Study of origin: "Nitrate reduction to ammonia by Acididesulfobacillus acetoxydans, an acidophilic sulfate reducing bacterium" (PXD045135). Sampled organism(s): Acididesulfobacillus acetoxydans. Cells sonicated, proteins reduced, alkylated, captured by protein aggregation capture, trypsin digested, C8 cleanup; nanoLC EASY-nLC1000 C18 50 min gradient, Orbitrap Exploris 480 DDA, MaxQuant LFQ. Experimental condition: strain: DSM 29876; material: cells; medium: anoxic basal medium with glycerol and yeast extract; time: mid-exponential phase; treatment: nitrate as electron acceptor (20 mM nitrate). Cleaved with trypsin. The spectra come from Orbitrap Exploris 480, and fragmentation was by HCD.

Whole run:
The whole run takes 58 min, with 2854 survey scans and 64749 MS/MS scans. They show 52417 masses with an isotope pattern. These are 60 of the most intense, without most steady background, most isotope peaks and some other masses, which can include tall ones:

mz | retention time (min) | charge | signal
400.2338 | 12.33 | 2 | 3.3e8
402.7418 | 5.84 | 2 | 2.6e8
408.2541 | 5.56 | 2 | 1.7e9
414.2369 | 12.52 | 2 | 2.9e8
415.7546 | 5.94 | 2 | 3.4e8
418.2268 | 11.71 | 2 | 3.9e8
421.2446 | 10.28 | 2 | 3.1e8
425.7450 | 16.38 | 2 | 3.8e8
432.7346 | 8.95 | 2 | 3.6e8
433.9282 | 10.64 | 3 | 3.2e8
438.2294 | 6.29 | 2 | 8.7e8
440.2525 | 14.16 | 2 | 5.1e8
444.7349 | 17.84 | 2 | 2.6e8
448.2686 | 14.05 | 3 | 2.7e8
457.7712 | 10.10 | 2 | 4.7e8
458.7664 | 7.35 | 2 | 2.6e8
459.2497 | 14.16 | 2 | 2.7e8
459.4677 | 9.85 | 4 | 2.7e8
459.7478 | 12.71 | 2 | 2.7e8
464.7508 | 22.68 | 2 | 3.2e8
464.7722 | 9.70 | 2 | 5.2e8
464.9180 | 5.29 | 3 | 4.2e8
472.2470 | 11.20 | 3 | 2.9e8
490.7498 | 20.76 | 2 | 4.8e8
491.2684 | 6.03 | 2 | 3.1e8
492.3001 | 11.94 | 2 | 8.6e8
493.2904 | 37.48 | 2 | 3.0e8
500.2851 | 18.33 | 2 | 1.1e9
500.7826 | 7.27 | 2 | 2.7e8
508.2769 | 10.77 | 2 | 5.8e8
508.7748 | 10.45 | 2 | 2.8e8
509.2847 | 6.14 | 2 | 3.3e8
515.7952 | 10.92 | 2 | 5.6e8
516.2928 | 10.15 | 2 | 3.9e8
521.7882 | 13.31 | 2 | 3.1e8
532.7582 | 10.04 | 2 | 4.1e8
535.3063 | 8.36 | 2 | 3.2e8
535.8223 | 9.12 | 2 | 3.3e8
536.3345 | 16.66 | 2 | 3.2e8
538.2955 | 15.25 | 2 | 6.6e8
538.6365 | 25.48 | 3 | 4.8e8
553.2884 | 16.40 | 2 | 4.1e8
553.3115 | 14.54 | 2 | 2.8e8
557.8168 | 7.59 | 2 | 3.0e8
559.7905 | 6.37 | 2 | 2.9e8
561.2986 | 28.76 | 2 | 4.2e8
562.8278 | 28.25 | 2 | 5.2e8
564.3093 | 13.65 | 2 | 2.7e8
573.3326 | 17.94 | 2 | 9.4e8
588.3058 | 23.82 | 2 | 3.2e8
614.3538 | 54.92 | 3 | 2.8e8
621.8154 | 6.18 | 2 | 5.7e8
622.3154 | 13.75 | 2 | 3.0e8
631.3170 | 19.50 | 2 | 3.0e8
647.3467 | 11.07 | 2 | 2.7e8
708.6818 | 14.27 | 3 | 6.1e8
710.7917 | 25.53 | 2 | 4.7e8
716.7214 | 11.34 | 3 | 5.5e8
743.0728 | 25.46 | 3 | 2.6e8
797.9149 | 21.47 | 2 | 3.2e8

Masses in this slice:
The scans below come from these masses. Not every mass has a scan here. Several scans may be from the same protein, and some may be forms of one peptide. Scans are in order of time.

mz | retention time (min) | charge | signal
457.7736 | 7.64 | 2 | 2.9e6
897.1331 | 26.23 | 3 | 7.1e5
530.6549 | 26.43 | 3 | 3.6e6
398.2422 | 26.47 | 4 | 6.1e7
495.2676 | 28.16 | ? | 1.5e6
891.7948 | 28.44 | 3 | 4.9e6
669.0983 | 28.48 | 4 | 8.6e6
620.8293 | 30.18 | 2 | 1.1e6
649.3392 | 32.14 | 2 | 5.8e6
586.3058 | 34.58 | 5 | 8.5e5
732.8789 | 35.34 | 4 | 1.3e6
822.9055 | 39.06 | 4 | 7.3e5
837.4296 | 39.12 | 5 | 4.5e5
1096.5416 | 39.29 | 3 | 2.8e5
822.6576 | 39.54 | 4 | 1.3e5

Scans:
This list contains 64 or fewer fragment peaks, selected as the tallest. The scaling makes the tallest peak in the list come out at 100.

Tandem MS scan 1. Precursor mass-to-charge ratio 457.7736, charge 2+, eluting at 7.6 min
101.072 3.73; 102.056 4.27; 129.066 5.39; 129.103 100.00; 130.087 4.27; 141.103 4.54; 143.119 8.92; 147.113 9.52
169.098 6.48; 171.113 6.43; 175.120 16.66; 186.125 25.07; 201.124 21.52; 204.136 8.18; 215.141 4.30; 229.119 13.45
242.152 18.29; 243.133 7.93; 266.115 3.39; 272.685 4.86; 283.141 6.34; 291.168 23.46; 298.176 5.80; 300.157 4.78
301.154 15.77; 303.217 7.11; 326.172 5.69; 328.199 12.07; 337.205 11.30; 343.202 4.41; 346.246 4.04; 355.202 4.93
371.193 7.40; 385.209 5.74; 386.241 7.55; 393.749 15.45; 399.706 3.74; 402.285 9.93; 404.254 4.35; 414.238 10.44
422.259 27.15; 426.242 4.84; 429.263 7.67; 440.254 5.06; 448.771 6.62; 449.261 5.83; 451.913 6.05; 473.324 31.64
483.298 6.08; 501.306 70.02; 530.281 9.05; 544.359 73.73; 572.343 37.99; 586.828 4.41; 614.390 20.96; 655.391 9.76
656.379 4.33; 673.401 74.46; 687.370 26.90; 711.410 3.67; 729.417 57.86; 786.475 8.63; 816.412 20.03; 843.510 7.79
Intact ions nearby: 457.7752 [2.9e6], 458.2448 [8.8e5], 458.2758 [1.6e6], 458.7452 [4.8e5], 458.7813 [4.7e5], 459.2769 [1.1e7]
Shortlist: {"GKDLPLSGK": "fairly confident"}
Identified fragments: 147.113 = y1 | 204.136 = y2 | 291.168 = y3 | 404.254 = y4 | 501.306 = y5 | 614.390 = y6 | 729.417 = y7 | 429.263 = y8^2 | 186.125 = b2 | 301.154 = b3 | 414.238 = b4 | 711.410 = b7 | 129.103 = y1-H2O | 130.087 = y1-NH3 | 386.241 = y4-H2O | 483.298 = y5-H2O | 242.152 = y5-H2O^2 | 169.098 = b2-NH3 | 283.141 = b3-H2O | 448.771 = precursor-H2O^2 | 449.261 = precursor-NH3^2 | 298.176 = internal PLS | 326.172 = internal DLP | 355.202 = internal PLSG

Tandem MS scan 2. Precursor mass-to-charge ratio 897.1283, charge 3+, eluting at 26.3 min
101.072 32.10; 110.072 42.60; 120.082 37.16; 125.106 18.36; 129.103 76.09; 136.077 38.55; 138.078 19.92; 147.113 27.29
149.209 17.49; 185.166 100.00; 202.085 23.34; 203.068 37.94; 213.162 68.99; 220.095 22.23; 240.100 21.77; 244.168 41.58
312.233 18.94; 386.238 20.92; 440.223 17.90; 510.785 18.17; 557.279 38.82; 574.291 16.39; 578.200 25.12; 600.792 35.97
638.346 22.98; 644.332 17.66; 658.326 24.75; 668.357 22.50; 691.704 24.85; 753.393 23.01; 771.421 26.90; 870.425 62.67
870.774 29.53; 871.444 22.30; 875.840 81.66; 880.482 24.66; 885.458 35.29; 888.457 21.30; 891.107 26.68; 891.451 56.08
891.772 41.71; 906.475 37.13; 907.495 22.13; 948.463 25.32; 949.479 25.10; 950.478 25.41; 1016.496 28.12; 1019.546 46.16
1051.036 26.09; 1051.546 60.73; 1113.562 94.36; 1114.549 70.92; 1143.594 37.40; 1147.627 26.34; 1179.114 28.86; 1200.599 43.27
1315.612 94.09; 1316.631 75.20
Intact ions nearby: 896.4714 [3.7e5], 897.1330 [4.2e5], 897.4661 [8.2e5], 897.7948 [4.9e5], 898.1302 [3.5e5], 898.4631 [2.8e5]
Shortlist: {"IVVM[Oxidation]KDGFIQQVDSPMNLYNHPK": "confident"}
Identified fragments: 147.113 = y1 | 244.168 = y2 | 658.326 = y5 | 771.421 = y6 | 885.458 = y7 | 1016.496 = y8 | 1113.562 = y9 | 557.279 = y9^2 | 1200.599 = y10 | 600.792 = y10^2 | 1315.612 = y11 | 213.162 = b2 | 312.233 = b3 | 906.475 = b8 | 1019.546 = b9 | 1147.627 = b10 | 638.346 = b11^2 | 129.103 = y1-H2O | 888.457 = b8-H2O | 185.166 = a2 | 891.107 = precursor-H2O^3 | 891.451 = precursor-NH3^3 | 203.068 = internal DS | 101.072 = imm Q | 110.072 = imm H | 120.082 = imm F | 136.077 = imm Y

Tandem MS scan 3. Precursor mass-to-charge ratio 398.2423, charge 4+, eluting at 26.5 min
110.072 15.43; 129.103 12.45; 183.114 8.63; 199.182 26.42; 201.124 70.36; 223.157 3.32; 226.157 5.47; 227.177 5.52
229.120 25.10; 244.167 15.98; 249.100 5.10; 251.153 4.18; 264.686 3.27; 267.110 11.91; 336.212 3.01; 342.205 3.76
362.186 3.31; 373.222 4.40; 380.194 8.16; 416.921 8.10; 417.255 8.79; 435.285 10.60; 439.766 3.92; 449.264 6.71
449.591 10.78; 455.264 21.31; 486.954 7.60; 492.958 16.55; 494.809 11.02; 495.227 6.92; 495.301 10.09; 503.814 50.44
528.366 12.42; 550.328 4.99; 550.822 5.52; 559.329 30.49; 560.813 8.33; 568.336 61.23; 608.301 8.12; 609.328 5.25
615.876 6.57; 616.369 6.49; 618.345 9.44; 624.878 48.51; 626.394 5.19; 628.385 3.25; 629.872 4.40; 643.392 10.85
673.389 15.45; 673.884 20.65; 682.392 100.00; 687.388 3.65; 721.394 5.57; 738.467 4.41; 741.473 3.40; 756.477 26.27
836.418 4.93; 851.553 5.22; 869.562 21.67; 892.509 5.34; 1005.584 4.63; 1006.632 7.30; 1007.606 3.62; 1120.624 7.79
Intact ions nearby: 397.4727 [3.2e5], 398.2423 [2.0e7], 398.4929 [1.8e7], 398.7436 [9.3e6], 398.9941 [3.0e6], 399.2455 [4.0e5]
Shortlist: {"ILDIEHLLDRKPK": "confident"}
Identified fragments: 244.167 = y2 | 528.366 = y4 | 264.686 = y4^2 | 643.392 = y5 | 756.477 = y6 | 869.562 = y7 | 435.285 = y7^2 | 503.814 = y8^2 | 336.212 = y8^3 | 568.336 = y9^2 | 624.878 = y10^2 | 416.921 = y10^3 | 682.392 = y11^2 | 455.264 = y11^3 | 492.958 = y12^3 | 227.177 = b2 | 342.205 = b3 | 721.394 = b6 | 129.103 = y1-H2O | 226.157 = y2-H2O | 738.467 = y6-H2O | 851.553 = y7-H2O | 494.809 = y8-H2O^2 | 495.301 = y8-NH3^2 | 559.329 = y9-H2O^2 | 615.876 = y10-H2O^2 | 616.369 = y10-NH3^2 | 673.389 = y11-H2O^2 | 199.182 = a2 | 201.124 = internal LD-CO | 223.157 = internal HL-CO | 229.120 = internal LD | 249.100 = internal EH-H2O | 251.153 = internal HL | 267.110 = internal EH | 362.186 = internal IEH-H2O | 380.194 = internal IEH | 110.072 = imm H | 417.255 = y10^3 13C | 673.884 = y11-H2O^2 13C

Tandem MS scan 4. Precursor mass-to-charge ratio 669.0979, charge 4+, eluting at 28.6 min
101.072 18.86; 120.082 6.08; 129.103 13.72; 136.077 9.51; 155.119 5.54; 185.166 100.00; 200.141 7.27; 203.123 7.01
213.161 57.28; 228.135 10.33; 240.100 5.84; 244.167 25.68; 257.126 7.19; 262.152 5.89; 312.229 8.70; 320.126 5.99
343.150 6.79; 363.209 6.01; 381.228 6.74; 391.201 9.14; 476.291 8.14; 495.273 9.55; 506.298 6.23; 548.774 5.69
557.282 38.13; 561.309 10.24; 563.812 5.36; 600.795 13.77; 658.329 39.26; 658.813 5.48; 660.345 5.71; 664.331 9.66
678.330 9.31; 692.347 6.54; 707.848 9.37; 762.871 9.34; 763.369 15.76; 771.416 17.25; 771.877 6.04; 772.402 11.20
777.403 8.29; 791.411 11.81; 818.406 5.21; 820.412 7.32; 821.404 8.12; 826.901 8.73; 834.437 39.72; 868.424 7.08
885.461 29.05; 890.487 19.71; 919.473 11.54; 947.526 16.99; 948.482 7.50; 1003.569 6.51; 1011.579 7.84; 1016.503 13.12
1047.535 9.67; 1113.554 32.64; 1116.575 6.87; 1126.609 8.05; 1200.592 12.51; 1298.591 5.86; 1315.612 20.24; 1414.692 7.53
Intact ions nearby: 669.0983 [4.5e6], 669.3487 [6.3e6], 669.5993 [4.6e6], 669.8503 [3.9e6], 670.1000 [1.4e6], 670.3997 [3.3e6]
Against scan 2, this peptide measures about 16.00 Da lighter. Shared peaks include that scan's y6, y7, y8, y9, y9^2, y10, y10^2 and y11. Moved by the same mass: that scan's b8 to 890.487, b9 to 1003.569.
Shortlist: {"IVVMKDGFIQQVDSPMNLYNHPK": "confident"}
Identified fragments: 244.167 = y2 | 381.228 = y3 | 495.273 = y4 | 658.329 = y5 | 771.416 = y6 | 885.461 = y7 | 1016.503 = y8 | 1113.554 = y9 | 557.282 = y9^2 | 1200.592 = y10 | 600.795 = y10^2 | 1315.612 = y11 | 1414.692 = y12 | 707.848 = y12^2 | 771.877 = y13^2 | 213.161 = b2 | 312.229 = b3 | 890.487 = b8 | 1003.569 = b9 | 129.103 = y1-H2O | 868.424 = y7-NH3 | 548.774 = y9-NH3^2 | 1298.591 = y11-NH3 | 762.871 = y13-H2O^2 | 763.369 = y13-NH3^2 | 826.901 = y14-H2O^2 | 363.209 = b7-H2O^2 | 772.402 = b14-NH3^2 | 185.166 = a2 | 200.141 = internal QV-CO | 228.135 = internal QV | 257.126 = internal QQ | 320.126 = internal DGF | 391.201 = internal NLY | 101.072 = imm Q | 120.082 = imm F | 136.077 = imm Y

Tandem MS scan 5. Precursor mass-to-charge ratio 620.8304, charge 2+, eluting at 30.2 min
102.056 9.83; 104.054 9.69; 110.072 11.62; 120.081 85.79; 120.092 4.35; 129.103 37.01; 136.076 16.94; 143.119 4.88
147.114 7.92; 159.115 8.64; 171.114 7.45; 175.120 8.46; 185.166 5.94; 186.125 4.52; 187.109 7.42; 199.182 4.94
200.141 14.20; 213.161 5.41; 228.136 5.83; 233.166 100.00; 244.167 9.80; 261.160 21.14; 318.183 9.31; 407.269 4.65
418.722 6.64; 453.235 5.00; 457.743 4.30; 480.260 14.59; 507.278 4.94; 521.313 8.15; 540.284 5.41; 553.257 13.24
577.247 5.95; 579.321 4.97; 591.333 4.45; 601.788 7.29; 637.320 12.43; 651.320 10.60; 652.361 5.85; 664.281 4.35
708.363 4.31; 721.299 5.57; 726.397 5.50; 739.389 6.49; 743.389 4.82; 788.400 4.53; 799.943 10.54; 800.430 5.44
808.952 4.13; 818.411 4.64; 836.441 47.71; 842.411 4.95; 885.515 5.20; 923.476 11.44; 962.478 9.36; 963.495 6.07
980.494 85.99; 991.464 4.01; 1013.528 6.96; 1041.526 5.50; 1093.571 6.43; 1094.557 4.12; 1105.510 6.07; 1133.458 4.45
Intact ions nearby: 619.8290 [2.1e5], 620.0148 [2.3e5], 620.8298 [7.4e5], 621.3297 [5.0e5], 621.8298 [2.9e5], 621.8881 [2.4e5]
Shortlist: {"FIGSPSMNFLK": "confident"}
Identified fragments: 147.114 = y1 | 407.269 = y3 | 521.313 = y4 | 652.361 = y5 | 739.389 = y6 | 836.441 = y7 | 418.722 = y7^2 | 923.476 = y8 | 980.494 = y9 | 1093.571 = y10 | 261.160 = b2 | 318.183 = b3 | 1094.557 = b10 | 129.103 = y1-H2O | 453.235 = y8-H2O^2 | 962.478 = y9-H2O | 233.166 = a2 | 143.119 = internal IG-CO | 171.114 = internal IG | 577.247 = internal PSMNF | 104.054 = imm M | 120.081 = imm F

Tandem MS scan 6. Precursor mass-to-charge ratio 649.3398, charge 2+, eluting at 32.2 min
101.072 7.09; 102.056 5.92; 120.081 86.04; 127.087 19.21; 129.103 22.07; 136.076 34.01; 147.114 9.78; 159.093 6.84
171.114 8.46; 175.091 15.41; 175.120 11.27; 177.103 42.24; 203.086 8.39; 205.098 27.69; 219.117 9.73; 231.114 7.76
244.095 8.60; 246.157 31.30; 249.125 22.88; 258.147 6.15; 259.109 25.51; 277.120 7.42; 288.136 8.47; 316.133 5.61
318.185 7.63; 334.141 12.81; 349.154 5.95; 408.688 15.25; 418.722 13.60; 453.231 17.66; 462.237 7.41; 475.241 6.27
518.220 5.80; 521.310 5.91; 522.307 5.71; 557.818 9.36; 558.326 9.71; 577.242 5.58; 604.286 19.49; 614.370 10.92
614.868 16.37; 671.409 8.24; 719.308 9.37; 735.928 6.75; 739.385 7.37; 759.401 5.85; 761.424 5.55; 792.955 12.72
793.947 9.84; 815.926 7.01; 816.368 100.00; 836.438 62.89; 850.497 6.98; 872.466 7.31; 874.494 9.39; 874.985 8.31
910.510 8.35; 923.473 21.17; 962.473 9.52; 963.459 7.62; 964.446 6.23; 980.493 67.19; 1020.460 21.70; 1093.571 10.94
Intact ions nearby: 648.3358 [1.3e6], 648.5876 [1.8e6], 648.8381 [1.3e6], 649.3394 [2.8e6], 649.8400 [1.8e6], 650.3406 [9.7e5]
Compared with scan 5, this peptide measures about 57.02 Da heavier. The peaks in common include scan 5's y1, y4, y6, y7, y7^2, y8, y9 and y10. Shifted by that mass: that scan's b2 to 318.185 (b3 here).
Shortlist: {"GFIGSPSMNFLK": "confident"}
Identified fragments: 147.114 = y1 | 521.310 = y4 | 739.385 = y6 | 836.438 = y7 | 418.722 = y7^2 | 923.473 = y8 | 980.493 = y9 | 1093.571 = y10 | 205.098 = b2 | 318.185 = b3 | 462.237 = b5 | 129.103 = y1-H2O | 453.231 = y8-H2O^2 | 962.473 = y9-H2O | 963.459 = y9-NH3 | 1020.460 = b10-H2O | 177.103 = a2 | 171.114 = internal IG | 258.147 = internal IGS | 316.133 = internal PSM | 120.081 = imm F

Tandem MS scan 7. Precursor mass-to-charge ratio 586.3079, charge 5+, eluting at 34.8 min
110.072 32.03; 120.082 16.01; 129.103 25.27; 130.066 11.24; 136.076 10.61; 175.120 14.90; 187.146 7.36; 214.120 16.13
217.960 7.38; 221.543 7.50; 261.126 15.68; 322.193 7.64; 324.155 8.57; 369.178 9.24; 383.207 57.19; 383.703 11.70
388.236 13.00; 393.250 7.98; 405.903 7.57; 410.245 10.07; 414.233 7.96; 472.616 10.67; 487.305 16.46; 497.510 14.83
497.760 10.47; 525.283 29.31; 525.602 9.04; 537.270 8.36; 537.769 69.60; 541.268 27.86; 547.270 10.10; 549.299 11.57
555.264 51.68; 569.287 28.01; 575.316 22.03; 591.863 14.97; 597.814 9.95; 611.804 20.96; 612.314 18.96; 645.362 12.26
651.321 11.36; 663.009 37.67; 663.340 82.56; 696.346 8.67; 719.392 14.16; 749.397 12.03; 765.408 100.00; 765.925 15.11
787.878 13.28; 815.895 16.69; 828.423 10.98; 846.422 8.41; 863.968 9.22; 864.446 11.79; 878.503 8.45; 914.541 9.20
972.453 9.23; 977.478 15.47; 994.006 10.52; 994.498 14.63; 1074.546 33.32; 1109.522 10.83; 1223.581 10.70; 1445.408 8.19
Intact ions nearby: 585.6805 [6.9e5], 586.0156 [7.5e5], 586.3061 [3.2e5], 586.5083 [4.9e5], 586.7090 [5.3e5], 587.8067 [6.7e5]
Shortlist: {"VNVTLEDGIPYLNHAEFHLPVGEAHR": "fairly confident"}
Identified fragments: 175.120 = y1 | 569.287 = y5 | 765.408 = y7 | 383.207 = y7^2 | 878.503 = y8 | 994.006 = y17^2 | 663.009 = y17^3 | 214.120 = b2 | 414.233 = b4 | 828.423 = b8 | 651.321 = y6-NH3 | 110.072 = imm H | 120.082 = imm F | 136.076 = imm Y | 663.340 = y17^3 13C

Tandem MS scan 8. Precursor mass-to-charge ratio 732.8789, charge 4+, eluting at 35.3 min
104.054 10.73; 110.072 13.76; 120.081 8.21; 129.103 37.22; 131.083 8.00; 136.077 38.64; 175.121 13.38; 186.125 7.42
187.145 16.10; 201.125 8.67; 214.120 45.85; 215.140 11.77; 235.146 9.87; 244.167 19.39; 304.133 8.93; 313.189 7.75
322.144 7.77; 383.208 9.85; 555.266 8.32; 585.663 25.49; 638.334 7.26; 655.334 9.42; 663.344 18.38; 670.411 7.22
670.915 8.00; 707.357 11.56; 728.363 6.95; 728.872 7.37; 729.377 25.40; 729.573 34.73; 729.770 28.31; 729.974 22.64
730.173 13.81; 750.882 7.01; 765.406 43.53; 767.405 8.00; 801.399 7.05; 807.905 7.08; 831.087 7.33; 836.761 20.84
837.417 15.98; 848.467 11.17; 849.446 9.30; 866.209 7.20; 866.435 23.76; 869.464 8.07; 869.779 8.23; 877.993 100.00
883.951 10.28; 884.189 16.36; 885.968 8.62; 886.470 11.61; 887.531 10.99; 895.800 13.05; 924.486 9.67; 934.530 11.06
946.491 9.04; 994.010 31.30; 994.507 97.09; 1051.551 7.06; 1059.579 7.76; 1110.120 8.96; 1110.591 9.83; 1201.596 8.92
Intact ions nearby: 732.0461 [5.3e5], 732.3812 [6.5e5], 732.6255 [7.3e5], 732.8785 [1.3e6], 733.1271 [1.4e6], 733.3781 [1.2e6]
Shortlist: {"VNVTLEDGIPYLN[Deamidated]HAEFHLPVGEAHR": "tentative", "VNVTLEDGIPYLNHAEFHLPVGEAHR at M+1": "doubtful"}
Identified fragments under the best match: 175.121 = y1 | 383.208 = y3 | 765.406 = y7 | 807.905 = y14^2 | 994.507 = y17^2 | 663.344 = y17^3 | 801.399 = y21^3 | 214.120 = b2 | 313.189 = b3 | 1201.596 = b11 | 883.951 = b16^2 | 849.446 = b23^3 | 924.486 = b9-NH3 | 186.125 = a2 | 728.363 = precursor-H2O^4 | 110.072 = imm H | 120.081 = imm F | 136.077 = imm Y

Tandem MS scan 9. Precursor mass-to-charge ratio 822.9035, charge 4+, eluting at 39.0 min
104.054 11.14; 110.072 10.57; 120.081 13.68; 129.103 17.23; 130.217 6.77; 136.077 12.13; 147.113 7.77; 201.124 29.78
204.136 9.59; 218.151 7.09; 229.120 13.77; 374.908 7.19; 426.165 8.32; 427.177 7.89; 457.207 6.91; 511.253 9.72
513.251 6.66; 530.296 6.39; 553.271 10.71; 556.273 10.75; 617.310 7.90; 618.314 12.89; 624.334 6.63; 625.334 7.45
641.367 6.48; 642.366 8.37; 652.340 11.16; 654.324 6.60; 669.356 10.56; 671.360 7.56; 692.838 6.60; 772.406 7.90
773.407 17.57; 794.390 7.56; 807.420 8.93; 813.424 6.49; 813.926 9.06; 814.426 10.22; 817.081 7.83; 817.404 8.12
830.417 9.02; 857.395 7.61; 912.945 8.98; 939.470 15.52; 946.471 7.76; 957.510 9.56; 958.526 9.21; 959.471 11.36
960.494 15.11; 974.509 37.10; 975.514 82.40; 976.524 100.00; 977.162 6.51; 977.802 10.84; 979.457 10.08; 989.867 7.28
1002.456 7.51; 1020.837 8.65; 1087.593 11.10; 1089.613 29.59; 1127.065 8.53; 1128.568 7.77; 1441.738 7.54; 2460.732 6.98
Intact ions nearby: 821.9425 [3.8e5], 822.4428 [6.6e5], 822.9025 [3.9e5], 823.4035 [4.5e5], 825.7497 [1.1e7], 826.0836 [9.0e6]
Shortlist: {"EVMLGIRPEFIN[Deamidated]DDAAFMAAHPDWTLEAK": "leaning"}
Identified fragments: 147.113 = y1 | 218.151 = y2 | 959.471 = y8 | 794.390 = y14^2 | 1002.456 = y18^2 | 939.470 = y25^3 | 977.162 = y26^3 | 1020.837 = y27^3 | 229.120 = b2 | 129.103 = y1-H2O | 625.334 = b6-H2O | 201.124 = a2 | 104.054 = imm M | 110.072 = imm H | 120.081 = imm F

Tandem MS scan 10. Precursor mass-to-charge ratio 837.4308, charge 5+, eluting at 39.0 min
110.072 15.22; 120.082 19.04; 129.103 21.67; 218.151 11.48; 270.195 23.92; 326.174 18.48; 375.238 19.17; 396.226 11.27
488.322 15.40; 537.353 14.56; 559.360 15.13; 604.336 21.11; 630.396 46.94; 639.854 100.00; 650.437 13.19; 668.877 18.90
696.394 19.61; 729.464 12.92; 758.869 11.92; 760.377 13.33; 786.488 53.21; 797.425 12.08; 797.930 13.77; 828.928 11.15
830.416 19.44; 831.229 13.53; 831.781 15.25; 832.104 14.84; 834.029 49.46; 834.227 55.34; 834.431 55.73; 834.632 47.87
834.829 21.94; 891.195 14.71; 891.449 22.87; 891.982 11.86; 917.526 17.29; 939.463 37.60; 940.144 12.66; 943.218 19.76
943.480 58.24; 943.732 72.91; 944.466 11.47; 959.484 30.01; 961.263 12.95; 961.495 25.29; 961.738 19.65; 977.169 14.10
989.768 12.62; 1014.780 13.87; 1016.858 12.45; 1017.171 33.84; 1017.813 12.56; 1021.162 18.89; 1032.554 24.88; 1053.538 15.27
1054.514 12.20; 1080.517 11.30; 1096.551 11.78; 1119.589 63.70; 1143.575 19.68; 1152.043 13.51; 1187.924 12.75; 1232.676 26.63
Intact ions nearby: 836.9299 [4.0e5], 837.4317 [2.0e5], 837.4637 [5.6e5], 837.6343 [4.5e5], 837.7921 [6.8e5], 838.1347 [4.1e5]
Shortlist: {"QTLAPLSGKEVMLGIRPEFINDDAAFMAAHPDWTLEAK": "tentative"}
Identified fragments: 218.151 = y2 | 959.484 = y8 | 1096.551 = y9 | 758.869 = y13^2 | 1053.538 = y28^3 | 129.103 = y1-H2O | 326.174 = b3-NH3 | 396.226 = b4-H2O | 834.029 = precursor-NH3^5 | 110.072 = imm H | 120.082 = imm F | 834.227 = precursor-NH3^5 13C | 834.431 = precursor-NH3^5 13C2 | 834.632 = precursor-NH3^5 13C3
Likely also present: RLPGLLSGGNQNALSDMGVAALSLR, charge 3, m/z 837.46; its peaks: 270.195 = b2 | 375.238 = y3 | 488.322 = y4 | 537.353 = b5 | 559.360 = y5 | 630.396 = y6 | 650.437 = b6 | 729.464 = y7 | 786.488 = y8 | 917.526 = y9 | 1032.554 = y10 | 1119.589 = y11 | 1232.676 = y12

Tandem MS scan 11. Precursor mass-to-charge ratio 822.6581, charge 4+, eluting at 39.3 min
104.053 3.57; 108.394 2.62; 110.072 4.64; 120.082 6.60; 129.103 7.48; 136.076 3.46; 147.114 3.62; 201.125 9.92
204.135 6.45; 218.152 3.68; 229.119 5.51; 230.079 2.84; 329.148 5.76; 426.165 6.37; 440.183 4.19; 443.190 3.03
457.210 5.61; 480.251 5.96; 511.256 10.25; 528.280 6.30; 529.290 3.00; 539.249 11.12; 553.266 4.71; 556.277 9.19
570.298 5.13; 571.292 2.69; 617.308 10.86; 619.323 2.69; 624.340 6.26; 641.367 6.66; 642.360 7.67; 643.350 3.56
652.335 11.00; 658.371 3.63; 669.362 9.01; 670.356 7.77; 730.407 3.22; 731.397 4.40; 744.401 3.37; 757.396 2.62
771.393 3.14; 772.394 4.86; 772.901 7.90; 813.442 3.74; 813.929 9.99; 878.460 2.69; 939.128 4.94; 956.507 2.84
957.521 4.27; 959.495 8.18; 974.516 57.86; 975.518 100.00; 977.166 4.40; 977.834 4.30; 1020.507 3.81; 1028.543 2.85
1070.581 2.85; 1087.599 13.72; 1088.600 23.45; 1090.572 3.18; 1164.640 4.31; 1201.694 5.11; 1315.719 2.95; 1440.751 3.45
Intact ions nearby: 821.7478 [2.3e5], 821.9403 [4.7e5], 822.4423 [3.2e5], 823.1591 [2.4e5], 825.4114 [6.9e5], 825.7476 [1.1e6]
Shortlist: {"EVMLGIRPEFINDDAAFMAAHPDWTLEAK": "tentative"}
Identified fragments: 147.114 = y1 | 218.152 = y2 | 959.495 = y8 | 480.251 = y8^2 | 939.128 = y25^3 | 1020.507 = y27^3 | 229.119 = b2 | 643.350 = b6 | 129.103 = y1-H2O | 201.125 = a2 | 104.053 = imm M | 110.072 = imm H | 120.082 = imm F

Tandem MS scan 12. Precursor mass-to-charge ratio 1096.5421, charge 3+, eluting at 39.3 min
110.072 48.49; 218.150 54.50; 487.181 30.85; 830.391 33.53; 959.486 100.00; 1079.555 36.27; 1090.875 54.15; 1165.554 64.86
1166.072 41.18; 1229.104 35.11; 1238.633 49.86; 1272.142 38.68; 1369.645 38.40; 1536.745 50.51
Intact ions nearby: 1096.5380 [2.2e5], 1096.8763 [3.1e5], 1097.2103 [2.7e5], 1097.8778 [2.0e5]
Shortlist: {"EVMLGIRPEFINDDAAFMAAHPDWTLEAK": "tentative"}
Identified fragments: 218.150 = y2 | 959.486 = y8 | 1238.633 = y11 | 1369.645 = y12 | 1090.875 = precursor-NH3^3 | 110.072 = imm H

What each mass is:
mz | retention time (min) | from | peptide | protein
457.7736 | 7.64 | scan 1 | GKDLPLSGK | NAD(P)H:quinone oxidoreductase (A0A8S0W9Q2)
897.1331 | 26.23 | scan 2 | IVVM[Oxidation]KDGFIQQVDSPMNLYNHPK | ABC transporter (A0A8S0Y4S8)
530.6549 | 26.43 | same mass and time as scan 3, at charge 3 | ILDIEHLLDRKPK | ABC transporter (A0A8S0Y4S8)
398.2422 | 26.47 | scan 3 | ILDIEHLLDRKPK | ABC transporter (A0A8S0Y4S8)
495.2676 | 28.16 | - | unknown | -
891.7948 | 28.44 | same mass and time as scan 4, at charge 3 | IVVMKDGFIQQVDSPMNLYNHPK | ABC transporter (A0A8S0Y4S8)
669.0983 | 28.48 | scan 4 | IVVMKDGFIQQVDSPMNLYNHPK | ABC transporter (A0A8S0Y4S8)
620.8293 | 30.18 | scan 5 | FIGSPSMNFLK | ABC transporter (A0A8S0Y4S8)
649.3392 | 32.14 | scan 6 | GFIGSPSMNFLK | ABC transporter (A0A8S0Y4S8)
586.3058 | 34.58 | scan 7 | VNVTLEDGIPYLNHAEFHLPVGEAHR | ABC transporter (A0A8S0Y4S8)
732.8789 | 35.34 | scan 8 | VNVTLEDGIPYLN[Deamidated]HAEFHLPVGEAHR (only a guess) | ABC transporter (A0A8S0Y4S8), if the peptide is right
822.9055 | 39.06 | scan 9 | EVMLGIRPEFIN[Deamidated]DDAAFMAAHPDWTLEAK (uncertain) | ABC transporter (A0A8S0Y4S8), if the peptide is right
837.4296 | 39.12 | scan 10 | QTLAPLSGKEVMLGIRPEFINDDAAFMAAHPDWTLEAK (uncertain) | ABC transporter (A0A8S0Y4S8), if the peptide is right
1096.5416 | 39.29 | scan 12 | EVMLGIRPEFINDDAAFMAAHPDWTLEAK (uncertain) | ABC transporter (A0A8S0Y4S8), if the peptide is right
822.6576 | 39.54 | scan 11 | EVMLGIRPEFINDDAAFMAAHPDWTLEAK (uncertain) | ABC transporter (A0A8S0Y4S8), if the peptide is right

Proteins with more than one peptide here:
- Scans 2, 3, 4, 5, 6 and 7: 5 peptides of ABC transporter (DEACI_4028, A0A8S0Y4S8). These scans cover residues 120-132, 204-226 and 232-269 of its 366 residues. Scans 8, 9, 10, 11 and 12 may belong here too.